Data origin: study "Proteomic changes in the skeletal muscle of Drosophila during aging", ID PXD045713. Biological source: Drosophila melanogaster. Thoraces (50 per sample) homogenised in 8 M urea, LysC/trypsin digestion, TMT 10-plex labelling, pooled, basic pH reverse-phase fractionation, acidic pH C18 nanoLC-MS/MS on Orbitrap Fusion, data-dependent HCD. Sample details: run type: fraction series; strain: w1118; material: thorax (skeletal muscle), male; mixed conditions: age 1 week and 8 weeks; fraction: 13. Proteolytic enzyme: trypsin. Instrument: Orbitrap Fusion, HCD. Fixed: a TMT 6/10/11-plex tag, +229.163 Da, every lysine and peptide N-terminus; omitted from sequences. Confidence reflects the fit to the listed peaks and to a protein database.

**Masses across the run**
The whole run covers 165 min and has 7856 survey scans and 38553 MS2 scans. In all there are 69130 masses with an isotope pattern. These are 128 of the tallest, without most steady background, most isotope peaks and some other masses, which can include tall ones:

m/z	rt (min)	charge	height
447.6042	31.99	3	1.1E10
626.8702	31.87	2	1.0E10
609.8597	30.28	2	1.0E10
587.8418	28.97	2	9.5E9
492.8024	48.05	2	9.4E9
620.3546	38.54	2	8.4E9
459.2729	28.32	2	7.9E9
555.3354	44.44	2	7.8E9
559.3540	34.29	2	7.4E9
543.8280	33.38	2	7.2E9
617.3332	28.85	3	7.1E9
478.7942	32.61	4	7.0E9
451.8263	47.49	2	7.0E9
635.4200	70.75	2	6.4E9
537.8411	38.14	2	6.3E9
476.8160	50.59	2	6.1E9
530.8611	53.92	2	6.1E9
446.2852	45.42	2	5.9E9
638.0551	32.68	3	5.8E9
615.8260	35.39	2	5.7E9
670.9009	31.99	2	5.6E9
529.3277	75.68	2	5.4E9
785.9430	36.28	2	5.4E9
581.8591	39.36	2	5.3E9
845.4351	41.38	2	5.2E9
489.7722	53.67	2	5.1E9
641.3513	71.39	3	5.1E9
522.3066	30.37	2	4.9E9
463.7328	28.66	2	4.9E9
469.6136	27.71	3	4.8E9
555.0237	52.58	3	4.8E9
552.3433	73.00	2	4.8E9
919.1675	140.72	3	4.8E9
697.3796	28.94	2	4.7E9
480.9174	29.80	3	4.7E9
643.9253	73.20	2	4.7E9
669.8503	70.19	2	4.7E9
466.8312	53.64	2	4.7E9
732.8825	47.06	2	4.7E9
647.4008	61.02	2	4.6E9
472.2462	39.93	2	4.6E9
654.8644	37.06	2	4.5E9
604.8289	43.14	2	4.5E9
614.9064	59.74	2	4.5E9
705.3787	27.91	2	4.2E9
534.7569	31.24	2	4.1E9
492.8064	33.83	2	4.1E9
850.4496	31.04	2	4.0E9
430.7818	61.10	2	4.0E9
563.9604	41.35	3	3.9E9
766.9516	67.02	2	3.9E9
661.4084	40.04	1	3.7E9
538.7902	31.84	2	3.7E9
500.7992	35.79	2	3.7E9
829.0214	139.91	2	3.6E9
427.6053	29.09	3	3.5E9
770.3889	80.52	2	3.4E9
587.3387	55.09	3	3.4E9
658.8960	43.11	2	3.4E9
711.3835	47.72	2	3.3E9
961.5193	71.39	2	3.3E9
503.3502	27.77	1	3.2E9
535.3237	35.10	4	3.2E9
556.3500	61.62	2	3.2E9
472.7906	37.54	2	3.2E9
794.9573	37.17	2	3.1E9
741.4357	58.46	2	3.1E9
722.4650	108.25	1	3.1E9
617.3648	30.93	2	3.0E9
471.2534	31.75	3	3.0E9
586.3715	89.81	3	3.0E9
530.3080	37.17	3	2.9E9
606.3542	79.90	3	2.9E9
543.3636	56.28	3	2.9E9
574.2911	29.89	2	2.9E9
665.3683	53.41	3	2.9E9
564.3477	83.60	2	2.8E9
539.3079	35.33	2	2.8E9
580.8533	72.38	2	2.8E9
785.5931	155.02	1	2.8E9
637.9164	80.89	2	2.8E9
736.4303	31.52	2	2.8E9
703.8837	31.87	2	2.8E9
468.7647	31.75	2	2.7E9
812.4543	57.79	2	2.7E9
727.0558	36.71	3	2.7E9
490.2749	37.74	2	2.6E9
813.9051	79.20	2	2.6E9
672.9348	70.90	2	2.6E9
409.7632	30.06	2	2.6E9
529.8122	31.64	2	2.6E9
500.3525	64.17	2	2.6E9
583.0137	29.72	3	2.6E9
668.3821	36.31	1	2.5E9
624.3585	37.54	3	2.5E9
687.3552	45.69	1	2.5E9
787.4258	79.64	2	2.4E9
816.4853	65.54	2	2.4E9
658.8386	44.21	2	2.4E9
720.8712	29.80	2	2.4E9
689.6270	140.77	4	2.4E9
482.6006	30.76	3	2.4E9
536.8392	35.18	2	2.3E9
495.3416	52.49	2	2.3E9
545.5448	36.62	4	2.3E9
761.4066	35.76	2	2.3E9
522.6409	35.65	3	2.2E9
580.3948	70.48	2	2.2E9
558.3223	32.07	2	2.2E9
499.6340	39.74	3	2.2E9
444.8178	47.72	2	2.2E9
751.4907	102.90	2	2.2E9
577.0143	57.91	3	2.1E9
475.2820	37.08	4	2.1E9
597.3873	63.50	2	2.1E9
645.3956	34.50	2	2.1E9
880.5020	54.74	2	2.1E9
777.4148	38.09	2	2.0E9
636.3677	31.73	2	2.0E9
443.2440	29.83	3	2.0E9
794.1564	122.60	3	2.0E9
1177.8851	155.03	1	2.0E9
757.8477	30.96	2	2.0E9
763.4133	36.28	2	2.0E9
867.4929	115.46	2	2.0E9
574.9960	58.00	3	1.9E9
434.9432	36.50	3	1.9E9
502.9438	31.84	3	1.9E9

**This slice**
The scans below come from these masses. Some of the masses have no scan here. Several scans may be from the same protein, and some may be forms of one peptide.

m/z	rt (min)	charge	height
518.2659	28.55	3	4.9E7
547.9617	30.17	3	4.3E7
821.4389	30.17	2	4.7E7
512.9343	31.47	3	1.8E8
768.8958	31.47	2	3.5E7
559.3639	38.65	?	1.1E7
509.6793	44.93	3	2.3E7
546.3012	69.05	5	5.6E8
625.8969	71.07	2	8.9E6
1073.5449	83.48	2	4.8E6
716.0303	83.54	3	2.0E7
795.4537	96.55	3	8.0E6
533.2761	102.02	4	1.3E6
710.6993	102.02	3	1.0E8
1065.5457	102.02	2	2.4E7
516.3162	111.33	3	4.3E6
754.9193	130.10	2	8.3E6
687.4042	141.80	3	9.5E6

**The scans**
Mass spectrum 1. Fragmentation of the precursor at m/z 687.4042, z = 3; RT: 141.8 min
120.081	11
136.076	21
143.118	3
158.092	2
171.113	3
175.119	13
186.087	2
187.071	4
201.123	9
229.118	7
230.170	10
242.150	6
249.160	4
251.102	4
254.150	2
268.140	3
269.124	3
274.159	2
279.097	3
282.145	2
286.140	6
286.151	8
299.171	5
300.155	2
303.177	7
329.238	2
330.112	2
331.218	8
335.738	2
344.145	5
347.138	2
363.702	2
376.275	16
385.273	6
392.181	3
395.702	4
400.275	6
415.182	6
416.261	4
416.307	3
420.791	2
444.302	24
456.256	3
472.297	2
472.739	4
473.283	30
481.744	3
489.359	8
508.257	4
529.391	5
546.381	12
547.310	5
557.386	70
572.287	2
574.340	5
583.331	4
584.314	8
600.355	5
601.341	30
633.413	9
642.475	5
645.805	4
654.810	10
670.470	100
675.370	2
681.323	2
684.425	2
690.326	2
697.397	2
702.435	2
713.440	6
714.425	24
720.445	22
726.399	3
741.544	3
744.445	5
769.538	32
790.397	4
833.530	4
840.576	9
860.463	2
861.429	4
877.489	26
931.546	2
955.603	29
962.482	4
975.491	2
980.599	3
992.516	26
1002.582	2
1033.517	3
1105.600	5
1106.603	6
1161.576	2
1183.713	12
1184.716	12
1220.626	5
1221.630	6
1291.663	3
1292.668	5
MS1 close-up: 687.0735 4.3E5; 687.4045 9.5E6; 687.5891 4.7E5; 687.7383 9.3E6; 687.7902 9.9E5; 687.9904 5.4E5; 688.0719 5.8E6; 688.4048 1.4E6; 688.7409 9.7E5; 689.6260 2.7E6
Marked peaks:
175.119,y1 +R
303.177,y2 +Q
416.261,y3 +L
473.283,y4 +G
601.341,y5 +Q
714.425,y6 +L
877.489,y7 +Y
992.516,y8 +D
1105.600,y9 +L
1220.626,y10 +D
1291.663,y11 +A
331.218,b1 +T
444.302,b2 +L
557.386,b3 +L
670.470,b4 +L
769.538,b5 +V
840.576,b6 +A
955.603,b7 +D
1183.713,b9 +LD
158.092,y1-NH3
286.151,y2-NH3
456.256,y4-NH3
584.314,y5-NH3
697.397,y6-NH3
860.463,y7-NH3
975.491,y8-NH3
416.307,a2
529.391,a3
642.475,a4
741.544,a5
143.118,internal VA-CO
171.113,internal VA
186.087,internal QG
187.071,internal AD
201.123,internal DL-CO
229.118,internal DL
242.150,internal LQ
251.102,internal DY-CO
279.097,internal DY
286.140,internal VAD
299.171,internal LQG
300.155,internal ADL
344.145,internal DLD
392.181,internal LDY
415.182,internal ADLD
136.076,immonium Y
230.170,whole tag
1106.603,y9 isotope
1184.716,b9 isotope
1221.630,y10 isotope
Interpretation: TLLLVADLDYLQGLQR
Assignment confidence: 0.99

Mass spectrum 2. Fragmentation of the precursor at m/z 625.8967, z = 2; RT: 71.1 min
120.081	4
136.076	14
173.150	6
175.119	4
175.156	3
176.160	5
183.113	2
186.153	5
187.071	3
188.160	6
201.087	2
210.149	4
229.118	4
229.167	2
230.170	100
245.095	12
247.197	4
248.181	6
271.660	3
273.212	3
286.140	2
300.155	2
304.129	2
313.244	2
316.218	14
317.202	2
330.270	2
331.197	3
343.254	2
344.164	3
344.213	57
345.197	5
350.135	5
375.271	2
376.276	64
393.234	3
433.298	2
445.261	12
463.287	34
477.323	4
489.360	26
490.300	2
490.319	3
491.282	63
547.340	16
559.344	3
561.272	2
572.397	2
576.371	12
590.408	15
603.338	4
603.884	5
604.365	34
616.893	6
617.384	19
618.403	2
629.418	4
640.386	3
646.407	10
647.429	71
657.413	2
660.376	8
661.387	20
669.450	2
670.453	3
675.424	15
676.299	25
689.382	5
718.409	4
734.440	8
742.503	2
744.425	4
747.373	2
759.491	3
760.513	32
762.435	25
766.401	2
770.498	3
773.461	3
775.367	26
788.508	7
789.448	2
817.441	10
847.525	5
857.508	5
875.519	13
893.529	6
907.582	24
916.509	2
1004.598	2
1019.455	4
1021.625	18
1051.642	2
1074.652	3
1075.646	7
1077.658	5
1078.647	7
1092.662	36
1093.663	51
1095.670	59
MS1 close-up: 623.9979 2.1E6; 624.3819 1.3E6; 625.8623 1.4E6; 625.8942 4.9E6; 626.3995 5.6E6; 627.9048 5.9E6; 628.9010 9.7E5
Marked peaks:
376.276,y1 +K
489.360,y2 +L
590.408,y3 +T
647.429,y4 +G
760.513,y5 +I
907.582,y6 +F
344.213,b1 +N
491.282,b2 +F
604.365,b3 +I
661.387,b4 +G
762.435,b5 +T
875.519,b6 +L
572.397,y3-H2O
629.418,y4-H2O
742.503,y5-H2O
744.425,b5-H2O
857.508,b6-H2O
316.218,a1
463.287,a2
576.371,a3
734.440,a5
847.525,a6
616.893,p-H2O^2+
617.384,p-NH3^2+
120.081,immonium F
230.170,whole tag
Interpretation: NFIGTLK
Assignment confidence: 0.99
Probable co-eluting peptide: DTDDVPM(ox)VLVGNK (3+, m/z 626.34): y2 490.319, y3 547.340, b3 561.272, y4 646.407, b4 676.299, y5 759.491, b5 775.367, b7 1019.455

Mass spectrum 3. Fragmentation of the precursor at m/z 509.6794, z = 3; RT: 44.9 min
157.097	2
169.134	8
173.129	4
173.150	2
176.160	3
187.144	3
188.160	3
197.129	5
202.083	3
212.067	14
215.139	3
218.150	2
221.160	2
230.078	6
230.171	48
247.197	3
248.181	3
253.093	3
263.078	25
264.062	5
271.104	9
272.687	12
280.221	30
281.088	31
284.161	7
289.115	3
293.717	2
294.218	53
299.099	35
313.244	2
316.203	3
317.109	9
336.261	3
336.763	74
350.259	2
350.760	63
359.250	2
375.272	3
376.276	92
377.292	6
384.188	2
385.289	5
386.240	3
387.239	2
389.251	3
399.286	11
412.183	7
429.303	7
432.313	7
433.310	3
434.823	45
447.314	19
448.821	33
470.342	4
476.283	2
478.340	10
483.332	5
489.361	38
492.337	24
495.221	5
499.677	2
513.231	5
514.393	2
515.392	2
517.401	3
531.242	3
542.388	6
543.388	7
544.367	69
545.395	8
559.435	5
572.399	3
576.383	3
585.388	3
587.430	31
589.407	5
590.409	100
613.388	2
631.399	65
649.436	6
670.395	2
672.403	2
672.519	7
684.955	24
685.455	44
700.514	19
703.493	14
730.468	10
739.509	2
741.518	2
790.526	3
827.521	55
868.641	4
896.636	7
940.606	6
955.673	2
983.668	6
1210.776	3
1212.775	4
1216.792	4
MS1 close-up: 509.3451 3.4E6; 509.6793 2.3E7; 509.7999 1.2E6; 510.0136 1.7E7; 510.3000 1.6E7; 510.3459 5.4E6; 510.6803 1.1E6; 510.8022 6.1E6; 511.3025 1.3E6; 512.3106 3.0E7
Marked peaks:
376.276,y1 +K
447.314,y2 +A
544.367,y3 +P
272.687,y3^2+
631.399,y4 +S
316.203,y4^2+
730.468,y5 +V
827.521,y6 +P
940.606,y7 +I
587.430,b1 +K
294.218,b1^2+
700.514,b2 +I
350.760,b2^2+
399.286,b3^2+ +P
896.636,b4 +V
448.821,b4^2+
983.668,b5 +S
492.337,b5^2+
576.383,b7^2+ +PA
359.250,y1-NH3
429.303,y2-H2O
613.388,y4-H2O
483.332,b5-H2O^2+
559.435,a1
672.519,a2
868.641,a4
955.673,a5
169.134,internal PV-CO
197.129,internal PV
284.161,internal PVS
230.171,whole tag
Interpretation: KIPVSPAK
Assignment confidence: 0.99

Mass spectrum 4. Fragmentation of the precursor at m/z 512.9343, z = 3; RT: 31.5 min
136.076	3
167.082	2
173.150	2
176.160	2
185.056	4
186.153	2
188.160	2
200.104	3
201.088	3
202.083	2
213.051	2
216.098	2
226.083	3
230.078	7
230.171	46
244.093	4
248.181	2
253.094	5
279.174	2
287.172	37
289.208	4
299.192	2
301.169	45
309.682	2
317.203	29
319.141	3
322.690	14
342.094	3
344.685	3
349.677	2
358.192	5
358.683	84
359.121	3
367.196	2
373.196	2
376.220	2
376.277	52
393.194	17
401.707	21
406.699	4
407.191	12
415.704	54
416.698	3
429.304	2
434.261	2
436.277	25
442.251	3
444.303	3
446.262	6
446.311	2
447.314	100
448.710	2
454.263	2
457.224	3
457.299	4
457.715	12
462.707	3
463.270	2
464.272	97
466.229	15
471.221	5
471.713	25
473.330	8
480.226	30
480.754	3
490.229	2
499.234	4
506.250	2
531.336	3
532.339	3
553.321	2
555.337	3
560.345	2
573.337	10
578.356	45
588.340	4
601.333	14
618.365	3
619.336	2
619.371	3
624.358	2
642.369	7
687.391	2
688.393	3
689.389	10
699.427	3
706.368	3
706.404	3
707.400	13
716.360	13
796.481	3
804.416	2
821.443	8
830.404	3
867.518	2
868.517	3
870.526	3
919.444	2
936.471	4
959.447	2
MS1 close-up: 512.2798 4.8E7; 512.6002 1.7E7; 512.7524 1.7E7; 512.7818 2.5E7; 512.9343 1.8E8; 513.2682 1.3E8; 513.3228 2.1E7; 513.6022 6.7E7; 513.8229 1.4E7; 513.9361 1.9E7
Marked peaks:
376.277,y1 +K
447.314,y2 +A
578.356,y3 +M
707.400,y4 +E
821.443,y5 +N
936.471,y6 +D
317.203,b1 +S
464.272,b2 +F
601.333,b3 +H
301.169,b3^2+
716.360,b4 +D
358.683,b4^2+
830.404,b5 +N
415.704,b5^2+
959.447,b6 +E
480.226,b6^2+
429.304,y2-H2O
560.345,y3-H2O
689.389,y4-H2O
804.416,y5-NH3
919.444,y6-NH3
446.262,b2-H2O
349.677,b4-H2O^2+
406.699,b5-H2O^2+
407.191,b5-NH3^2+
471.221,b6-H2O^2+
471.713,b6-NH3^2+
289.208,a1
436.277,a2
573.337,a3
202.083,internal DN-CO
216.098,internal NE-CO
226.083,internal NE-H2O
230.078,internal DN
244.093,internal NE
253.094,internal HD
359.121,internal DNE
230.171,whole tag
Interpretation: SFHDNEMAK
Assignment confidence: 0.99

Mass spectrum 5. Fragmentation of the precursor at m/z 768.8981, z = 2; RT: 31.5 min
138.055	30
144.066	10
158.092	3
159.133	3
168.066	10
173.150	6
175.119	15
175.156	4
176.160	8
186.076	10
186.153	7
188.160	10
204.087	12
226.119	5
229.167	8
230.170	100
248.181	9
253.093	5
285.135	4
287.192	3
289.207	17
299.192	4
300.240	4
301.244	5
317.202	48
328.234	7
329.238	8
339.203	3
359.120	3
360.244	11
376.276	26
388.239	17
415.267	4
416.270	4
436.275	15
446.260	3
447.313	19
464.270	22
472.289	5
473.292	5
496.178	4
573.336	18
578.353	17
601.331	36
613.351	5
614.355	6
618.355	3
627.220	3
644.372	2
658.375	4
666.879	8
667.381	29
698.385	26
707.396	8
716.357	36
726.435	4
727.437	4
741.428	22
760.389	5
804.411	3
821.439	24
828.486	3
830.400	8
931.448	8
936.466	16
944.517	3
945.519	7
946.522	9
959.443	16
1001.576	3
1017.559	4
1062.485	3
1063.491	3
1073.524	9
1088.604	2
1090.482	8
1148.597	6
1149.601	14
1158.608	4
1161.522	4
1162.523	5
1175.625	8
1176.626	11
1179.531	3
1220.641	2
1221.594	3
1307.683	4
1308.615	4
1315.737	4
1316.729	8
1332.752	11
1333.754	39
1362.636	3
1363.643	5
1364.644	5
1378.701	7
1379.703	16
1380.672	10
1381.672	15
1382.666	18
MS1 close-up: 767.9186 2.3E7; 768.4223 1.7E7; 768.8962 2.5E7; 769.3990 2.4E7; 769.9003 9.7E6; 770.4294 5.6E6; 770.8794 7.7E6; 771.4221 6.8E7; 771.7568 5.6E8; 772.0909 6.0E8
The same neutral mass as scan 4, in a different charge state and at about the same time. Shared peaks include that scan's b5, b6, y1, y2, y3, y4, y5 and y6.
Marked peaks:
376.276,y1 +K
447.313,y2 +A
578.353,y3 +M
707.396,y4 +E
821.439,y5 +N
936.466,y6 +D
1073.524,y7 +H
317.202,b1 +S
464.270,b2 +F
601.331,b3 +H
716.357,b4 +D
830.400,b5 +N
959.443,b6 +E
1090.482,b7 +M
1161.522,b8 +A
804.411,y5-NH3
446.260,b2-H2O
289.207,a1
436.275,a2
573.336,a3
931.448,a6
1062.485,a7
760.389,p-NH3^2+
359.120,internal DNE
496.178,internal HDNE
230.170,whole tag
1063.491,a7 isotope
1162.523,b8 isotope
Interpretation: SFHDNEMAK
Assignment confidence: 0.99

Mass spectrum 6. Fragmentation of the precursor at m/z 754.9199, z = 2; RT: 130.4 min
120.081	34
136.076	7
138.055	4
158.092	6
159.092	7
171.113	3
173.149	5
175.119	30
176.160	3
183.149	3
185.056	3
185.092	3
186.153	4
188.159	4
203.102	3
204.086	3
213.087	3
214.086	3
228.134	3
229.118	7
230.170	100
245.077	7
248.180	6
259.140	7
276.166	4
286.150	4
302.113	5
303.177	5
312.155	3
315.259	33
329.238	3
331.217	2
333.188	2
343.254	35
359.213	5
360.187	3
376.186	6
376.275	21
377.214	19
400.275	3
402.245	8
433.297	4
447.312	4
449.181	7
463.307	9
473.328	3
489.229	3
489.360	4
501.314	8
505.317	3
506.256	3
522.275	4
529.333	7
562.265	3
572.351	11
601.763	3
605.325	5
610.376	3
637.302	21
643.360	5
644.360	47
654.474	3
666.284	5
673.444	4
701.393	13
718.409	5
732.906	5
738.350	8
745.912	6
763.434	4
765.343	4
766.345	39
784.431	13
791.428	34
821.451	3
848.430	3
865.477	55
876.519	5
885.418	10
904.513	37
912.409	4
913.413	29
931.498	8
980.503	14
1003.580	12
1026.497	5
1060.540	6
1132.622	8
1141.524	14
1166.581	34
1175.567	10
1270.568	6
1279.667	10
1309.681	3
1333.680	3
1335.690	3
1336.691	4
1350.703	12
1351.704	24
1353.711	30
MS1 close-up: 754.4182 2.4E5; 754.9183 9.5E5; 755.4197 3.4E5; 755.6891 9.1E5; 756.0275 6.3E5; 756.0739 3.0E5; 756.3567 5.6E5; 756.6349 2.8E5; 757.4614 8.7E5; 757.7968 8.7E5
Marked peaks:
175.119,y1 +R
276.166,y2 +T
377.214,y3 +T
506.256,y4 +E
605.325,y5 +V
718.409,y6 +L
865.477,y7 +F
980.503,y8 +D
1166.581,y9 +W
343.254,b1 +I
529.333,b2 +W
644.360,b3 +D
791.428,b4 +F
904.513,b5 +L
1003.580,b6 +V
1132.622,b7 +E
158.092,y1-NH3
259.140,y2-NH3
360.187,y3-NH3
489.229,y4-NH3
315.259,a1
763.434,a4
876.519,a5
745.912,p-H2O^2+
185.092,internal TT-H2O
203.102,internal TT
229.118,internal VE
302.113,internal WD
376.186,internal DFL
449.181,internal WDF
562.265,internal WDFL
120.081,immonium F
159.092,immonium W
230.170,whole tag
Interpretation: IWDFLVETTR
Assignment confidence: 0.99
Probable co-eluting peptide: EYDEFIDEFM(ox)EAVVQR (3+, m/z 755.69): y2 303.177, y3 402.245, y4 501.314, b2 522.275, y5 572.351, b3 637.302, y6 701.393, b4 766.345, y7 848.430, b5 913.413, b6 1026.497, b7 1141.524, b8 1270.568

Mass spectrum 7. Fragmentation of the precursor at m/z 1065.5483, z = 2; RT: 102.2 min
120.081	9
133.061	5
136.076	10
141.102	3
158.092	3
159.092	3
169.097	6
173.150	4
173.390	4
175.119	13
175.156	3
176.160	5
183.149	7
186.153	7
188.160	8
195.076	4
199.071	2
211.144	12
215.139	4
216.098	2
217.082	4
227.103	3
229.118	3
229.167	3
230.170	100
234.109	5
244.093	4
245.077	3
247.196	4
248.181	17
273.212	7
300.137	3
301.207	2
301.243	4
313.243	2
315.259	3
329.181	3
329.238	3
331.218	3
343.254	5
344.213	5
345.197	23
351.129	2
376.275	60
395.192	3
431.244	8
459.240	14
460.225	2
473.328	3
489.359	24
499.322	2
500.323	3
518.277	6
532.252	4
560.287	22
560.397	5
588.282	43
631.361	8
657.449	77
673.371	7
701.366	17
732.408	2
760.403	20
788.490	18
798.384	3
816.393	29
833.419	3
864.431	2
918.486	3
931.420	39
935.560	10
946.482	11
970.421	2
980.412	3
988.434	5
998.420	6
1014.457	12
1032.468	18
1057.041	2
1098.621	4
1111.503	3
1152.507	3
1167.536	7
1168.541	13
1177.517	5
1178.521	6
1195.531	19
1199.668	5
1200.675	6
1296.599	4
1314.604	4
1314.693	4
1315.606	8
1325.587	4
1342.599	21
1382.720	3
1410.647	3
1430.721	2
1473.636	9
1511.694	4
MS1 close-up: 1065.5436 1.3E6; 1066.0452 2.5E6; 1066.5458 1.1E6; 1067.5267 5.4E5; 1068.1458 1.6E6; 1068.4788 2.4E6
Marked peaks:
376.275,y1 +K
489.359,y2 +L
560.397,y3 +A
657.449,y4 +P
788.490,y5 +M
935.560,y6 +F
1098.621,y7 +Y
1199.668,y8 +T
1314.693,y9 +D
345.197,b1 +D
459.240,b2 +N
588.282,b3 +E
701.366,b4 +I
816.393,b5 +D
931.420,b6 +D
1032.468,b7 +T
1195.531,b8 +Y
1342.599,b9 +F
1473.636,b10 +M
798.384,b5-H2O
1014.457,b7-H2O
1177.517,b8-H2O
431.244,a2
560.287,a3
673.371,a4
1167.536,a8
1314.604,a9
141.102,internal PA-CO
169.097,internal PA
199.071,internal DT-H2O
216.098,internal NE-CO
217.082,internal DT
229.118,internal ID
244.093,internal NE
300.137,internal MPA
120.081,immonium F
136.076,immonium Y
230.170,whole tag
1178.521,b8-H2O isotope
1200.675,y8 isotope
Interpretation: DNEIDDTYFMPALK
Assignment confidence: 0.99

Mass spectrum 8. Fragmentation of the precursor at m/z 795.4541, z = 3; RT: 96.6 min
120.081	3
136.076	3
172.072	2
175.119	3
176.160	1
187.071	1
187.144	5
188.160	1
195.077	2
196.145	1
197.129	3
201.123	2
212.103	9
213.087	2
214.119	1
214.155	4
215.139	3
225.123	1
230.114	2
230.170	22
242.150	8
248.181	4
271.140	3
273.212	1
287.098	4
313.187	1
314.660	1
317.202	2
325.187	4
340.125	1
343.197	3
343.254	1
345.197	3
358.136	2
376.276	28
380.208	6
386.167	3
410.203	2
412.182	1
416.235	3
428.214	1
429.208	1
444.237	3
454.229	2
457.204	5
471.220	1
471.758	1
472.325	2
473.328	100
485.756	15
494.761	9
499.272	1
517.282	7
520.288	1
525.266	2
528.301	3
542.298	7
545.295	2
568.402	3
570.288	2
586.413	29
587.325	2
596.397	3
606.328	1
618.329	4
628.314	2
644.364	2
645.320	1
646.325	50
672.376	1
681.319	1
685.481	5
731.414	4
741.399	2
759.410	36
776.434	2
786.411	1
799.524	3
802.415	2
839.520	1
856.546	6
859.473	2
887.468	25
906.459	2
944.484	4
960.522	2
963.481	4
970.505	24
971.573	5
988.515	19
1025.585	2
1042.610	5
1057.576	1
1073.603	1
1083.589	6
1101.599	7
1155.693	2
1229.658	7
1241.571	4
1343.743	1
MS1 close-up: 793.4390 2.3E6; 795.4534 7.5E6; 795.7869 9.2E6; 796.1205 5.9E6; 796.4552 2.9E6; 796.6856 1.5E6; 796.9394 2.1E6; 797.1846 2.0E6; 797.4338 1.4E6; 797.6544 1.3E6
Marked peaks:
376.276,y1 +K
473.328,y2 +P
586.413,y3 +L
685.481,y4 +V
799.524,y5 +N
856.546,y6 +G
971.573,y7 +D
1042.610,y8 +A
1155.693,y9 +I
345.197,b1 +D
416.235,b2 +A
517.282,b3 +T
646.325,b4 +E
759.410,b5 +I
887.468,b6 +Q
988.515,b7 +T
1101.599,b8 +I
1229.658,b9 +Q
568.402,y3-H2O
839.520,y6-NH3
1025.585,y8-NH3
499.272,b3-H2O
628.314,b4-H2O
741.399,b5-H2O
970.505,b7-H2O
1083.589,b8-H2O
317.202,a1
618.329,a4
731.414,a5
859.473,a6
960.522,a7
1073.603,a8
172.072,internal GN
187.071,internal AD
187.144,internal TI-CO
197.129,internal TI-H2O
212.103,internal QT-H2O
214.119,internal NV
214.155,internal IQ-CO
215.139,internal TI
230.114,internal QT
242.150,internal IQ
271.140,internal GNV
287.098,internal DGN
313.187,internal QIA
325.187,internal IQT-H2O
343.197,internal IQT
358.136,internal ADGN
386.167,internal DGNV
428.214,internal QIAD
230.170,whole tag
Interpretation: DATEIQTIQIADGNVLPK
Assignment confidence: 0.99

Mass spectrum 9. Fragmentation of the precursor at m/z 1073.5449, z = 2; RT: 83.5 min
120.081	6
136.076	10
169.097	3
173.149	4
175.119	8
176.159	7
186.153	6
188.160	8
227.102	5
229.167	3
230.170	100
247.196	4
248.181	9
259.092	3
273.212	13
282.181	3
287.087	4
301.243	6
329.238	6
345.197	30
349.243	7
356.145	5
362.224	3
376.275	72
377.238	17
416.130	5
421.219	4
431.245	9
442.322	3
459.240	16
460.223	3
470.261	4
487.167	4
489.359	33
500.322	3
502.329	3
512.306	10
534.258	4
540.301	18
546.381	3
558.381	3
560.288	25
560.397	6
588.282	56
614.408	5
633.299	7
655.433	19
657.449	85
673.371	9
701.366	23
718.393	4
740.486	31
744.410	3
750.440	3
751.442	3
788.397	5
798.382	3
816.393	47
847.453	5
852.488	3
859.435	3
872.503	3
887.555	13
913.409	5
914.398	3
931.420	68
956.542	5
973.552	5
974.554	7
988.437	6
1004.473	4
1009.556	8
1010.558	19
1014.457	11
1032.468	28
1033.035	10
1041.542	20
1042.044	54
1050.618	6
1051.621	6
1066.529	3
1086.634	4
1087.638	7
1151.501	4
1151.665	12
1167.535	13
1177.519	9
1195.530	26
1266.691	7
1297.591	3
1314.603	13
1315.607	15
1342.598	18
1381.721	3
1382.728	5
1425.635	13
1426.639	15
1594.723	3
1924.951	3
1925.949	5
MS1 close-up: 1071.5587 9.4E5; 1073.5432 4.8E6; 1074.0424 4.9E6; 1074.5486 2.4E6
Against scan 7, the neutral mass is about 15.99 Da heavier. Recurring here: that scan's b6, b7, b8, b9, y1, y2, y3 and y4.
Marked peaks:
376.275,y1 +K
489.359,y2 +L
560.397,y3 +A
657.449,y4 +P
345.197,b1 +D
459.240,b2 +N
588.282,b3 +E
701.366,b4 +I
816.393,b5 +D
931.420,b6 +D
1032.468,b7 +T
1195.530,b8 +Y
1342.598,b9 +F
740.486,y5-CH4SO
887.555,y6-CH4SO
1050.618,y7-CH4SO
1151.665,y8-CH4SO
1266.691,y9-CH4SO
1381.721,y10-CH4SO
798.382,b5-H2O
913.409,b6-H2O
914.398,b6-NH3
1014.457,b7-H2O
1177.519,b8-H2O
1425.635,b10-CH4SO
431.245,a2
560.288,a3
673.371,a4
788.397,a5
1004.473,a7
1167.535,a8
1314.603,a9
1041.542,p-CH4SO^2+
169.097,internal PA
282.181,internal PAL
120.081,immonium F
136.076,immonium Y
230.170,whole tag
1051.621,y7-CH4SO isotope
1315.607,a9 isotope
1426.639,b10-CH4SO isotope
Interpretation: DNEIDDTYFM(ox)PALK
Assignment confidence: 0.99

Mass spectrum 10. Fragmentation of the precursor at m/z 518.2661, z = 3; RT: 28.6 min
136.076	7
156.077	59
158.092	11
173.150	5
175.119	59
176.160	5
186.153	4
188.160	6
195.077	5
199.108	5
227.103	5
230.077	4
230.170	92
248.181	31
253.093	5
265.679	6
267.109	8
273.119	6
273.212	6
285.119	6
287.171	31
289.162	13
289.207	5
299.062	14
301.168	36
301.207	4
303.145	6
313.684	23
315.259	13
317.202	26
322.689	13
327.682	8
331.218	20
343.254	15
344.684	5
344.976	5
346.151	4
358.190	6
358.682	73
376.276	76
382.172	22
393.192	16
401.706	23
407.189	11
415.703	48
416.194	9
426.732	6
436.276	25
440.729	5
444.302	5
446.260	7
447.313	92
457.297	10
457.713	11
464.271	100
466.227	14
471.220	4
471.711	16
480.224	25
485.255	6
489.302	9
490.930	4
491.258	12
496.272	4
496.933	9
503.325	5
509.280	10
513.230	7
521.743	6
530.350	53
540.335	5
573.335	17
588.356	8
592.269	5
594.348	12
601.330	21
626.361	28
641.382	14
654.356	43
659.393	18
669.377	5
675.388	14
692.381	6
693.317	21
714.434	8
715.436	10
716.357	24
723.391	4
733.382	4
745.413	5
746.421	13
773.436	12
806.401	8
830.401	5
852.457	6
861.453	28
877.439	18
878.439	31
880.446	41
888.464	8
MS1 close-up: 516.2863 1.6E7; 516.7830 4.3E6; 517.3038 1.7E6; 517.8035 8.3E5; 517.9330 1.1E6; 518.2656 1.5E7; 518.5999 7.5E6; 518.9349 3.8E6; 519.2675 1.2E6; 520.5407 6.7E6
Against scan 5, the neutral mass is about 15.99 Da heavier. Recurring here: scan 5's b1, b2, b3, b4, b5, y1 and y2. Moved by the same mass: scan 5's y3 to 594.348, y4 to 723.391.
Marked peaks:
376.276,y1 +K
447.313,y2 +A
594.348,y3 +M(ox)
723.391,y4 +E
317.202,b1 +S
464.271,b2 +F
601.330,b3 +H
301.168,b3^2+
716.357,b4 +D
358.682,b4^2+
830.401,b5 +N
415.703,b5^2+
480.224,b6^2+ +E
530.350,y3-CH4SO
289.162,y3-NH3^2+
659.393,y4-CH4SO
773.436,y5-CH4SO
888.464,y6-CH4SO
446.260,b2-H2O
407.189,b5-NH3^2+
471.220,b6-H2O^2+
471.711,b6-NH3^2+
289.207,a1
436.276,a2
573.335,a3
496.933,p-CH4SO^3+
230.170,whole tag
Interpretation: SFHDNEM(ox)AK
Assignment confidence: 0.99

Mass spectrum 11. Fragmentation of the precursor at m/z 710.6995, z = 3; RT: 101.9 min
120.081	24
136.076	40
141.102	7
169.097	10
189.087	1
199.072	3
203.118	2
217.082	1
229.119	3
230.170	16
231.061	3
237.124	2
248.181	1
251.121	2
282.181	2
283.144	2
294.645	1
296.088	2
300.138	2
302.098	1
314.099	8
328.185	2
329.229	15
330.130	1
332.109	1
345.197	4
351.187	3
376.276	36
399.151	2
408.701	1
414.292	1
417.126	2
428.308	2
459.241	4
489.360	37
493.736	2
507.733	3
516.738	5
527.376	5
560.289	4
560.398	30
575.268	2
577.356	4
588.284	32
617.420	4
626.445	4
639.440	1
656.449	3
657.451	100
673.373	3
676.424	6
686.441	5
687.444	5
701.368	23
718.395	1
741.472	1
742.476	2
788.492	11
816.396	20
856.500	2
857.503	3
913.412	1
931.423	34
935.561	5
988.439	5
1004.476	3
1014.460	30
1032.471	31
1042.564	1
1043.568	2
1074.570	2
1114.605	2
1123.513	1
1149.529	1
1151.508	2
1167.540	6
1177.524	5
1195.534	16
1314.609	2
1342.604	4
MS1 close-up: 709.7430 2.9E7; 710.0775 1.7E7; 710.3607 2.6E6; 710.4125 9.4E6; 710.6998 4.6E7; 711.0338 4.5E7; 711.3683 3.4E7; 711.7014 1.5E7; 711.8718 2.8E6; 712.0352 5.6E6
Same neutral mass as scan 7, at another charge and at about the same time. Recurring here: scan 7's b8, b9, y1, y2, y3, y4, y5 and y6.
Marked peaks:
376.276,y1 +K
489.360,y2 +L
560.398,y3 +A
657.451,y4 +P
329.229,y4^2+
788.492,y5 +M
935.561,y6 +F
345.197,b1 +D
459.241,b2 +N
588.284,b3 +E
701.368,b4 +I
816.396,b5 +D
931.423,b6 +D
1032.471,b7 +T
1195.534,b8 +Y
1342.604,b9 +F
639.440,y4-H2O
913.412,b6-H2O
1014.460,b7-H2O
1177.524,b8-H2O
560.289,a3
673.373,a4
1004.476,a7
1167.540,a8
1314.609,a9
141.102,internal PA-CO
169.097,internal PA
189.087,internal DT-CO
199.072,internal DT-H2O
217.082,internal DT
229.119,internal ID
231.061,internal DD
282.181,internal PAL
300.138,internal MPA
314.099,internal DDT-H2O
332.109,internal DDT
120.081,immonium F
136.076,immonium Y
230.170,whole tag
Interpretation: DNEIDDTYFMPALK
Assignment confidence: 0.99

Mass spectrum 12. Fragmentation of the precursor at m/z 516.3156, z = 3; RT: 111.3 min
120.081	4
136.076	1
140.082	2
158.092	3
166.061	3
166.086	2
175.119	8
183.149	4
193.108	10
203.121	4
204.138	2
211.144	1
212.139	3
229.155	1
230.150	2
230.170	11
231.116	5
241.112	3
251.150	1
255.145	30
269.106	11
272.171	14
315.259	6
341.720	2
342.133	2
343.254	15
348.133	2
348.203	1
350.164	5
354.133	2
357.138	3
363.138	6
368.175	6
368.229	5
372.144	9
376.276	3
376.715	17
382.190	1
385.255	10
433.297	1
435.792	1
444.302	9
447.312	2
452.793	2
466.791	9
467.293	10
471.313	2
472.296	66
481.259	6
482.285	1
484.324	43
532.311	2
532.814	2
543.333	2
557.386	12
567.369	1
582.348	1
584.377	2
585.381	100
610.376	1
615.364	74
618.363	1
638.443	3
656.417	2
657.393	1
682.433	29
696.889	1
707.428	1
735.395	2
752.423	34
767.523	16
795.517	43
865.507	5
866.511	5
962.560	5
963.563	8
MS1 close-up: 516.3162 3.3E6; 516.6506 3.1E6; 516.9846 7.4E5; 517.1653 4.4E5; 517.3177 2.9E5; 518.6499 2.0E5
Marked peaks:
175.119,y1 +R
272.171,y2 +P
385.255,y3 +L
484.324,y4 +V
615.364,y5 +M
752.423,y6 +H
376.715,y6^2+
865.507,y7 +I
962.560,y8 +P
343.254,b1 +L
472.296,b2 +E
585.381,b3 +L
682.433,b4 +P
795.517,b5 +I
466.791,b6^2+ +H
532.311,b7^2+ +M
158.092,y1-NH3
255.145,y2-NH3
368.229,y3-NH3
467.293,y4-NH3
735.395,y6-NH3
567.369,b3-H2O
315.259,a1
444.302,a2
557.386,a3
767.523,a5
183.149,internal LP-CO
203.121,internal MV-CO
211.144,internal LP
231.116,internal MV
241.112,internal HM-CO
251.150,internal IH
269.106,internal HM
348.203,internal PIH
368.175,internal HMV
382.190,internal IHM
481.259,internal IHMV
230.170,whole tag
532.814,b7^2+ isotope
866.511,y7 isotope
Interpretation: LELPIHMVLPR
Assignment confidence: 0.99
Probable co-eluting peptide: VVDLLAPYAK (3+, m/z 516.32): y1 376.276, y2 447.312, b3 543.333, y3 610.376, b4 656.417, y4 707.428

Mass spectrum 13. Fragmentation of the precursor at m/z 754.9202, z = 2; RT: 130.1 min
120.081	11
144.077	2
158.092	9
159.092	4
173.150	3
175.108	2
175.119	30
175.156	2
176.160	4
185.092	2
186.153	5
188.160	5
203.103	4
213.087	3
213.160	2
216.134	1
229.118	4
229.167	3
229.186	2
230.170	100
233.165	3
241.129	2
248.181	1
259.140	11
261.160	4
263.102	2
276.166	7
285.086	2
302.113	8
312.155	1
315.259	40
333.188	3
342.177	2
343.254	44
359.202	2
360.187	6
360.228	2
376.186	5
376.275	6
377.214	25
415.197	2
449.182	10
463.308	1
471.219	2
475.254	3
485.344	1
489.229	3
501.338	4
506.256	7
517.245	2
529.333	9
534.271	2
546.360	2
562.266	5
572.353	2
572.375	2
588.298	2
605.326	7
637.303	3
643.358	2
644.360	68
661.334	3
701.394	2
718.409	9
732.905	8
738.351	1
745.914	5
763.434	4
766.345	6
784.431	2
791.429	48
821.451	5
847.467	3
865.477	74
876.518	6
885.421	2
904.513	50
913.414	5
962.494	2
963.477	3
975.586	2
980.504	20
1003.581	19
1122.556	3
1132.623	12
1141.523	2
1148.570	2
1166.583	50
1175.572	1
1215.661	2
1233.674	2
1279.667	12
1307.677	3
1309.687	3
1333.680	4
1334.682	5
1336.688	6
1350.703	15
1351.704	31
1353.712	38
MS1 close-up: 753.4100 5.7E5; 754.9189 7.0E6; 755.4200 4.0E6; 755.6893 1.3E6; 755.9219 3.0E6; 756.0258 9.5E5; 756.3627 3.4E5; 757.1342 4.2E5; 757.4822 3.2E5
Same precursor as scan 6 and at about the same time. The peaks in common include that scan's y2, y3, y4, y5, y6, y7, y8 and y9.
Marked peaks:
175.119,y1 +R
276.166,y2 +T
377.214,y3 +T
506.256,y4 +E
605.326,y5 +V
718.409,y6 +L
865.477,y7 +F
980.504,y8 +D
1166.583,y9 +W
343.254,b1 +I
529.333,b2 +W
644.360,b3 +D
791.429,b4 +F
904.513,b5 +L
1003.581,b6 +V
1132.623,b7 +E
1233.674,b8 +T
158.092,y1-NH3
259.140,y2-NH3
359.202,y3-H2O
360.187,y3-NH3
489.229,y4-NH3
588.298,y5-NH3
847.467,y7-H2O
962.494,y8-H2O
963.477,y8-NH3
1148.570,y9-H2O
1215.661,b8-H2O
315.259,a1
501.338,a2
763.434,a4
876.518,a5
975.586,a6
745.914,p-H2O^2+
175.108,internal TT-CO
185.092,internal TT-H2O
203.103,internal TT
213.160,internal LV
229.118,internal VE
233.165,internal FL-CO
261.160,internal FL
263.102,internal DF
302.113,internal WD
360.228,internal FLV
376.186,internal DFL
449.182,internal WDF
475.254,internal DFLV
562.266,internal WDFL
120.081,immonium F
159.092,immonium W
230.170,whole tag
Interpretation: IWDFLVETTR
Assignment confidence: 0.99
Probable co-eluting peptide: EYDEFIDEFM(ox)EAVVQR (3+, m/z 755.69): y5 572.353, b3 637.303, y6 701.394, b4 766.345, b5 913.414, b7 1141.523

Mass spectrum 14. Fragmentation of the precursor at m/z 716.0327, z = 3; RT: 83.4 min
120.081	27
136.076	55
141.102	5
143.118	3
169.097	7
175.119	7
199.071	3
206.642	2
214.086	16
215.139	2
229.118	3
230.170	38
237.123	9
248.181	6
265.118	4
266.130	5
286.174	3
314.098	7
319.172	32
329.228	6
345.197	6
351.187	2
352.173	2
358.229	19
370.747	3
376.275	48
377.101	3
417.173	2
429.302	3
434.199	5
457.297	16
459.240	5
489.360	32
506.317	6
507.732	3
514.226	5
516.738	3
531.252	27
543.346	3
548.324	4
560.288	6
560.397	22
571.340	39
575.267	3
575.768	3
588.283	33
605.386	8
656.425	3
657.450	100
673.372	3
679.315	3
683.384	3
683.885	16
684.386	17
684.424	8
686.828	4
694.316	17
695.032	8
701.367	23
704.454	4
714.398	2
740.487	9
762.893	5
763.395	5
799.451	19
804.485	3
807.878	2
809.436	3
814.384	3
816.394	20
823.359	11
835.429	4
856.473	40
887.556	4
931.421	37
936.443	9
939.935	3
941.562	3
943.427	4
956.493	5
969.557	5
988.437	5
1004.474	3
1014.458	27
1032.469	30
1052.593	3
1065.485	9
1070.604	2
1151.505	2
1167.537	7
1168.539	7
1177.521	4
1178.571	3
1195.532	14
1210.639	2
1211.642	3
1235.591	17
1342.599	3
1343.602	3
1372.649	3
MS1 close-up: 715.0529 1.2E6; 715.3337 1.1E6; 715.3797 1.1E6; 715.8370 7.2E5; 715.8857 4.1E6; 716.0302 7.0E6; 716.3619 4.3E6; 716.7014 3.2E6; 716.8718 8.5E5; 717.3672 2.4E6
The same neutral mass as scan 9, in a different charge state and at about the same time. Recurring here: scan 9's b6, b7, b8, b9, y1, y2, y3 and y4.
Marked peaks:
376.275,y1 +K
489.360,y2 +L
560.397,y3 +A
657.450,y4 +P
329.228,y4^2+
804.485,y5 +M(ox)
345.197,b1 +D
459.240,b2 +N
588.283,b3 +E
701.367,b4 +I
816.394,b5 +D
931.421,b6 +D
1032.469,b7 +T
1195.532,b8 +Y
1342.599,b9 +F
740.487,y5-CH4SO
887.556,y6-CH4SO
835.429,y12-H2O^2+
1014.458,b7-H2O
1177.521,b8-H2O
560.288,a3
673.372,a4
1004.474,a7
1167.537,a8
141.102,internal PA-CO
169.097,internal PA
229.118,internal ID
237.123,internal TY-CO
265.118,internal TY
120.081,immonium F
136.076,immonium Y
230.170,whole tag
1168.539,a8 isotope
1343.602,b9 isotope
Interpretation: DNEIDDTYFM(ox)PALK
Assignment confidence: 0.99

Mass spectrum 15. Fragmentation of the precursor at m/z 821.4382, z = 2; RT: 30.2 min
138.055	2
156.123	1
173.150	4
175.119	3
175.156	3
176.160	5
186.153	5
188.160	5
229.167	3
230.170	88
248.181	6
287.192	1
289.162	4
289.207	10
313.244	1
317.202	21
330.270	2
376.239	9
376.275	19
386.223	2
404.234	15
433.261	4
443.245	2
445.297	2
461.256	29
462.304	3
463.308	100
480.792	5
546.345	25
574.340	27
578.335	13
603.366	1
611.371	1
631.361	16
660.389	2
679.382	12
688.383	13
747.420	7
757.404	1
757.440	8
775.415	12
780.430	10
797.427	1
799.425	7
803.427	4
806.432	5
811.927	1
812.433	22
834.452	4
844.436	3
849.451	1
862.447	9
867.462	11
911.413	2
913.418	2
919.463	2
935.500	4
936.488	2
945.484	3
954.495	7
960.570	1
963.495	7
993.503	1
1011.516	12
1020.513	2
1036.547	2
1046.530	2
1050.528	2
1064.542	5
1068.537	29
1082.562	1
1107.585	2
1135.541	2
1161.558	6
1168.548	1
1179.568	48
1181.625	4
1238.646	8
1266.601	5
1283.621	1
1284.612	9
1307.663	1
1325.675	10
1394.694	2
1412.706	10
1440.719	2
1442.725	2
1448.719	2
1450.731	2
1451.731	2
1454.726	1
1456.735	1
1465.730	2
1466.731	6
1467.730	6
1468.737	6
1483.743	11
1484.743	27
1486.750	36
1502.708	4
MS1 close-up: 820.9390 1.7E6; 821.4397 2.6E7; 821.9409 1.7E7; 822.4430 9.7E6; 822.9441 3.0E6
Marked peaks:
376.275,y1 +K
463.308,y2 +S
578.335,y3 +D
679.382,y4 +T
780.430,y5 +T
867.462,y6 +S
954.495,y7 +S
1011.516,y8 +G
1068.537,y9 +G
1181.625,y10 +L
1238.646,y11 +G
1325.675,y12 +S
317.202,b1 +S
404.234,b2 +S
461.256,b3 +G
574.340,b4 +L
631.361,b5 +G
688.383,b6 +G
775.415,b7 +S
862.447,b8 +S
963.495,b9 +T
1064.542,b10 +T
1179.568,b11 +D
1266.601,b12 +S
445.297,y2-H2O
849.451,y6-H2O
936.488,y7-H2O
993.503,y8-H2O
1050.528,y9-H2O
1307.663,y12-H2O
386.223,b2-H2O
443.245,b3-H2O
757.404,b7-H2O
844.436,b8-H2O
945.484,b9-H2O
1046.530,b10-H2O
1161.558,b11-H2O
289.207,a1
376.239,a2
433.261,a3
546.345,a4
603.366,a5
660.389,a6
747.420,a7
834.452,a8
935.500,a9
1036.547,a10
812.433,p-H2O^2+
230.170,whole tag
Interpretation: SSGLGGSSTTDSK
Assignment confidence: 0.99

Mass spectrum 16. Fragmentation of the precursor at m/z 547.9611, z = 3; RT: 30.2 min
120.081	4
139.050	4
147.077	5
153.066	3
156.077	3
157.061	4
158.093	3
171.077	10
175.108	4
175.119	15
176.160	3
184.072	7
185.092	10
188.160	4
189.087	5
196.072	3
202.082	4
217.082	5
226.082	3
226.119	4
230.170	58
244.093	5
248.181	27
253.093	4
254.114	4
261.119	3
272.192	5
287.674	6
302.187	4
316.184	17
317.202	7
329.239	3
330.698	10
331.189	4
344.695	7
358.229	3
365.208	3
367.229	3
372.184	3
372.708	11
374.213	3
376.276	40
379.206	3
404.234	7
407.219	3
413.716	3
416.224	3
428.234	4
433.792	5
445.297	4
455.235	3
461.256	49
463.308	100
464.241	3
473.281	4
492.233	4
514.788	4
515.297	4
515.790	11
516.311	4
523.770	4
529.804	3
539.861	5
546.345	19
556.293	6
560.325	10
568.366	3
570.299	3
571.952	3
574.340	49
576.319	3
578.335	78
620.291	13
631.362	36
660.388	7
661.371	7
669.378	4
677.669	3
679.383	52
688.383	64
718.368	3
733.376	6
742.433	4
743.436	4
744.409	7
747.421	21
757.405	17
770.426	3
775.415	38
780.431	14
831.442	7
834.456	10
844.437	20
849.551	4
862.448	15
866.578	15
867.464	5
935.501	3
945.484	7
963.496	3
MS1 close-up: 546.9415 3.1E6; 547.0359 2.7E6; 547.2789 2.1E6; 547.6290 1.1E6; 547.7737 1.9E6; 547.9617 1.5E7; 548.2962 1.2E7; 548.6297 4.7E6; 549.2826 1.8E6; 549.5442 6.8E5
Same neutral mass as scan 15, at another charge and at about the same time. Shared peaks include that scan's b8, b9, y1, y2, y3, y4, y5 and y6.
Marked peaks:
376.276,y1 +K
463.308,y2 +S
578.335,y3 +D
679.383,y4 +T
780.431,y5 +T
867.464,y6 +S
317.202,b1 +S
404.234,b2 +S
461.256,b3 +G
574.340,b4 +L
631.362,b5 +G
688.383,b6 +G
775.415,b7 +S
862.448,b8 +S
963.496,b9 +T
445.297,y2-H2O
560.325,y3-H2O
661.371,y4-H2O
331.189,y4-H2O^2+
757.405,b7-H2O
844.437,b8-H2O
945.484,b9-H2O
546.345,a4
660.388,a6
747.421,a7
834.456,a8
935.501,a9
171.077,internal ST-H2O
184.072,internal GGS-H2O
189.087,internal ST
202.082,internal GGS
217.082,internal TD
230.170,whole tag
Interpretation: SSGLGGSSTTDSK
Assignment confidence: 0.99

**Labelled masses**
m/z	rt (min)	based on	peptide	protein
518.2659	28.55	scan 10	SFHDNEM(ox)AK	Cyp28d1
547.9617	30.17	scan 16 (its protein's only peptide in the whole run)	SSGLGGSSTTDSK	Thin, isoform C (B7YZK8) (rests on one peptide)
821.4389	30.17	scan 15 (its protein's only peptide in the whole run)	SSGLGGSSTTDSK	Thin, isoform C (B7YZK8) (rests on one peptide)
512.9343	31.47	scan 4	SFHDNEMAK	Cyp28d1
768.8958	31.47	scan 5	SFHDNEMAK	Cyp28d1
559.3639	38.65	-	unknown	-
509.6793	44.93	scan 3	KIPVSPAK	sky
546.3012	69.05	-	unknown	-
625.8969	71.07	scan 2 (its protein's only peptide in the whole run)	NFIGTLK	l(3)neo7 (rests on one peptide)
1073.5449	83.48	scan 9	DNEIDDTYFM(ox)PALK	Cyp28d1
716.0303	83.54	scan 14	DNEIDDTYFM(ox)PALK	Cyp28d1
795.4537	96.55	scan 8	DATEIQTIQIADGNVLPK	DSCR3
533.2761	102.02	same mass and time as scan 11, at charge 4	DNEIDDTYFMPALK	Cyp28d1
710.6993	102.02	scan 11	DNEIDDTYFMPALK	Cyp28d1
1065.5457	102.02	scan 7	DNEIDDTYFMPALK	Cyp28d1
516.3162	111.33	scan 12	LELPIHMVLPR	DSCR3
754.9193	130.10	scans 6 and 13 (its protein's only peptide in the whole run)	IWDFLVETTR	RH61964p (Q9VMM9) (rests on one peptide)
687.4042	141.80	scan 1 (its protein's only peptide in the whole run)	TLLLVADLDYLQGLQR	RE06041p (A9UNH6) (rests on one peptide)

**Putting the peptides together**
- Scans 4, 5, 7, 9, 10, 11 and 14: 2 peptides of Probable cytochrome P450 28d1 (Cyp28d1, Q9VMT5). These scans cover residues 102-110 and 478-491 of its 502 residues.
- Scans 8 and 12: 2 peptides of Vacuolar protein sorting-associated protein 26C (DSCR3, Q9VPC3). These scans cover residues 234-262 of its 316 residues.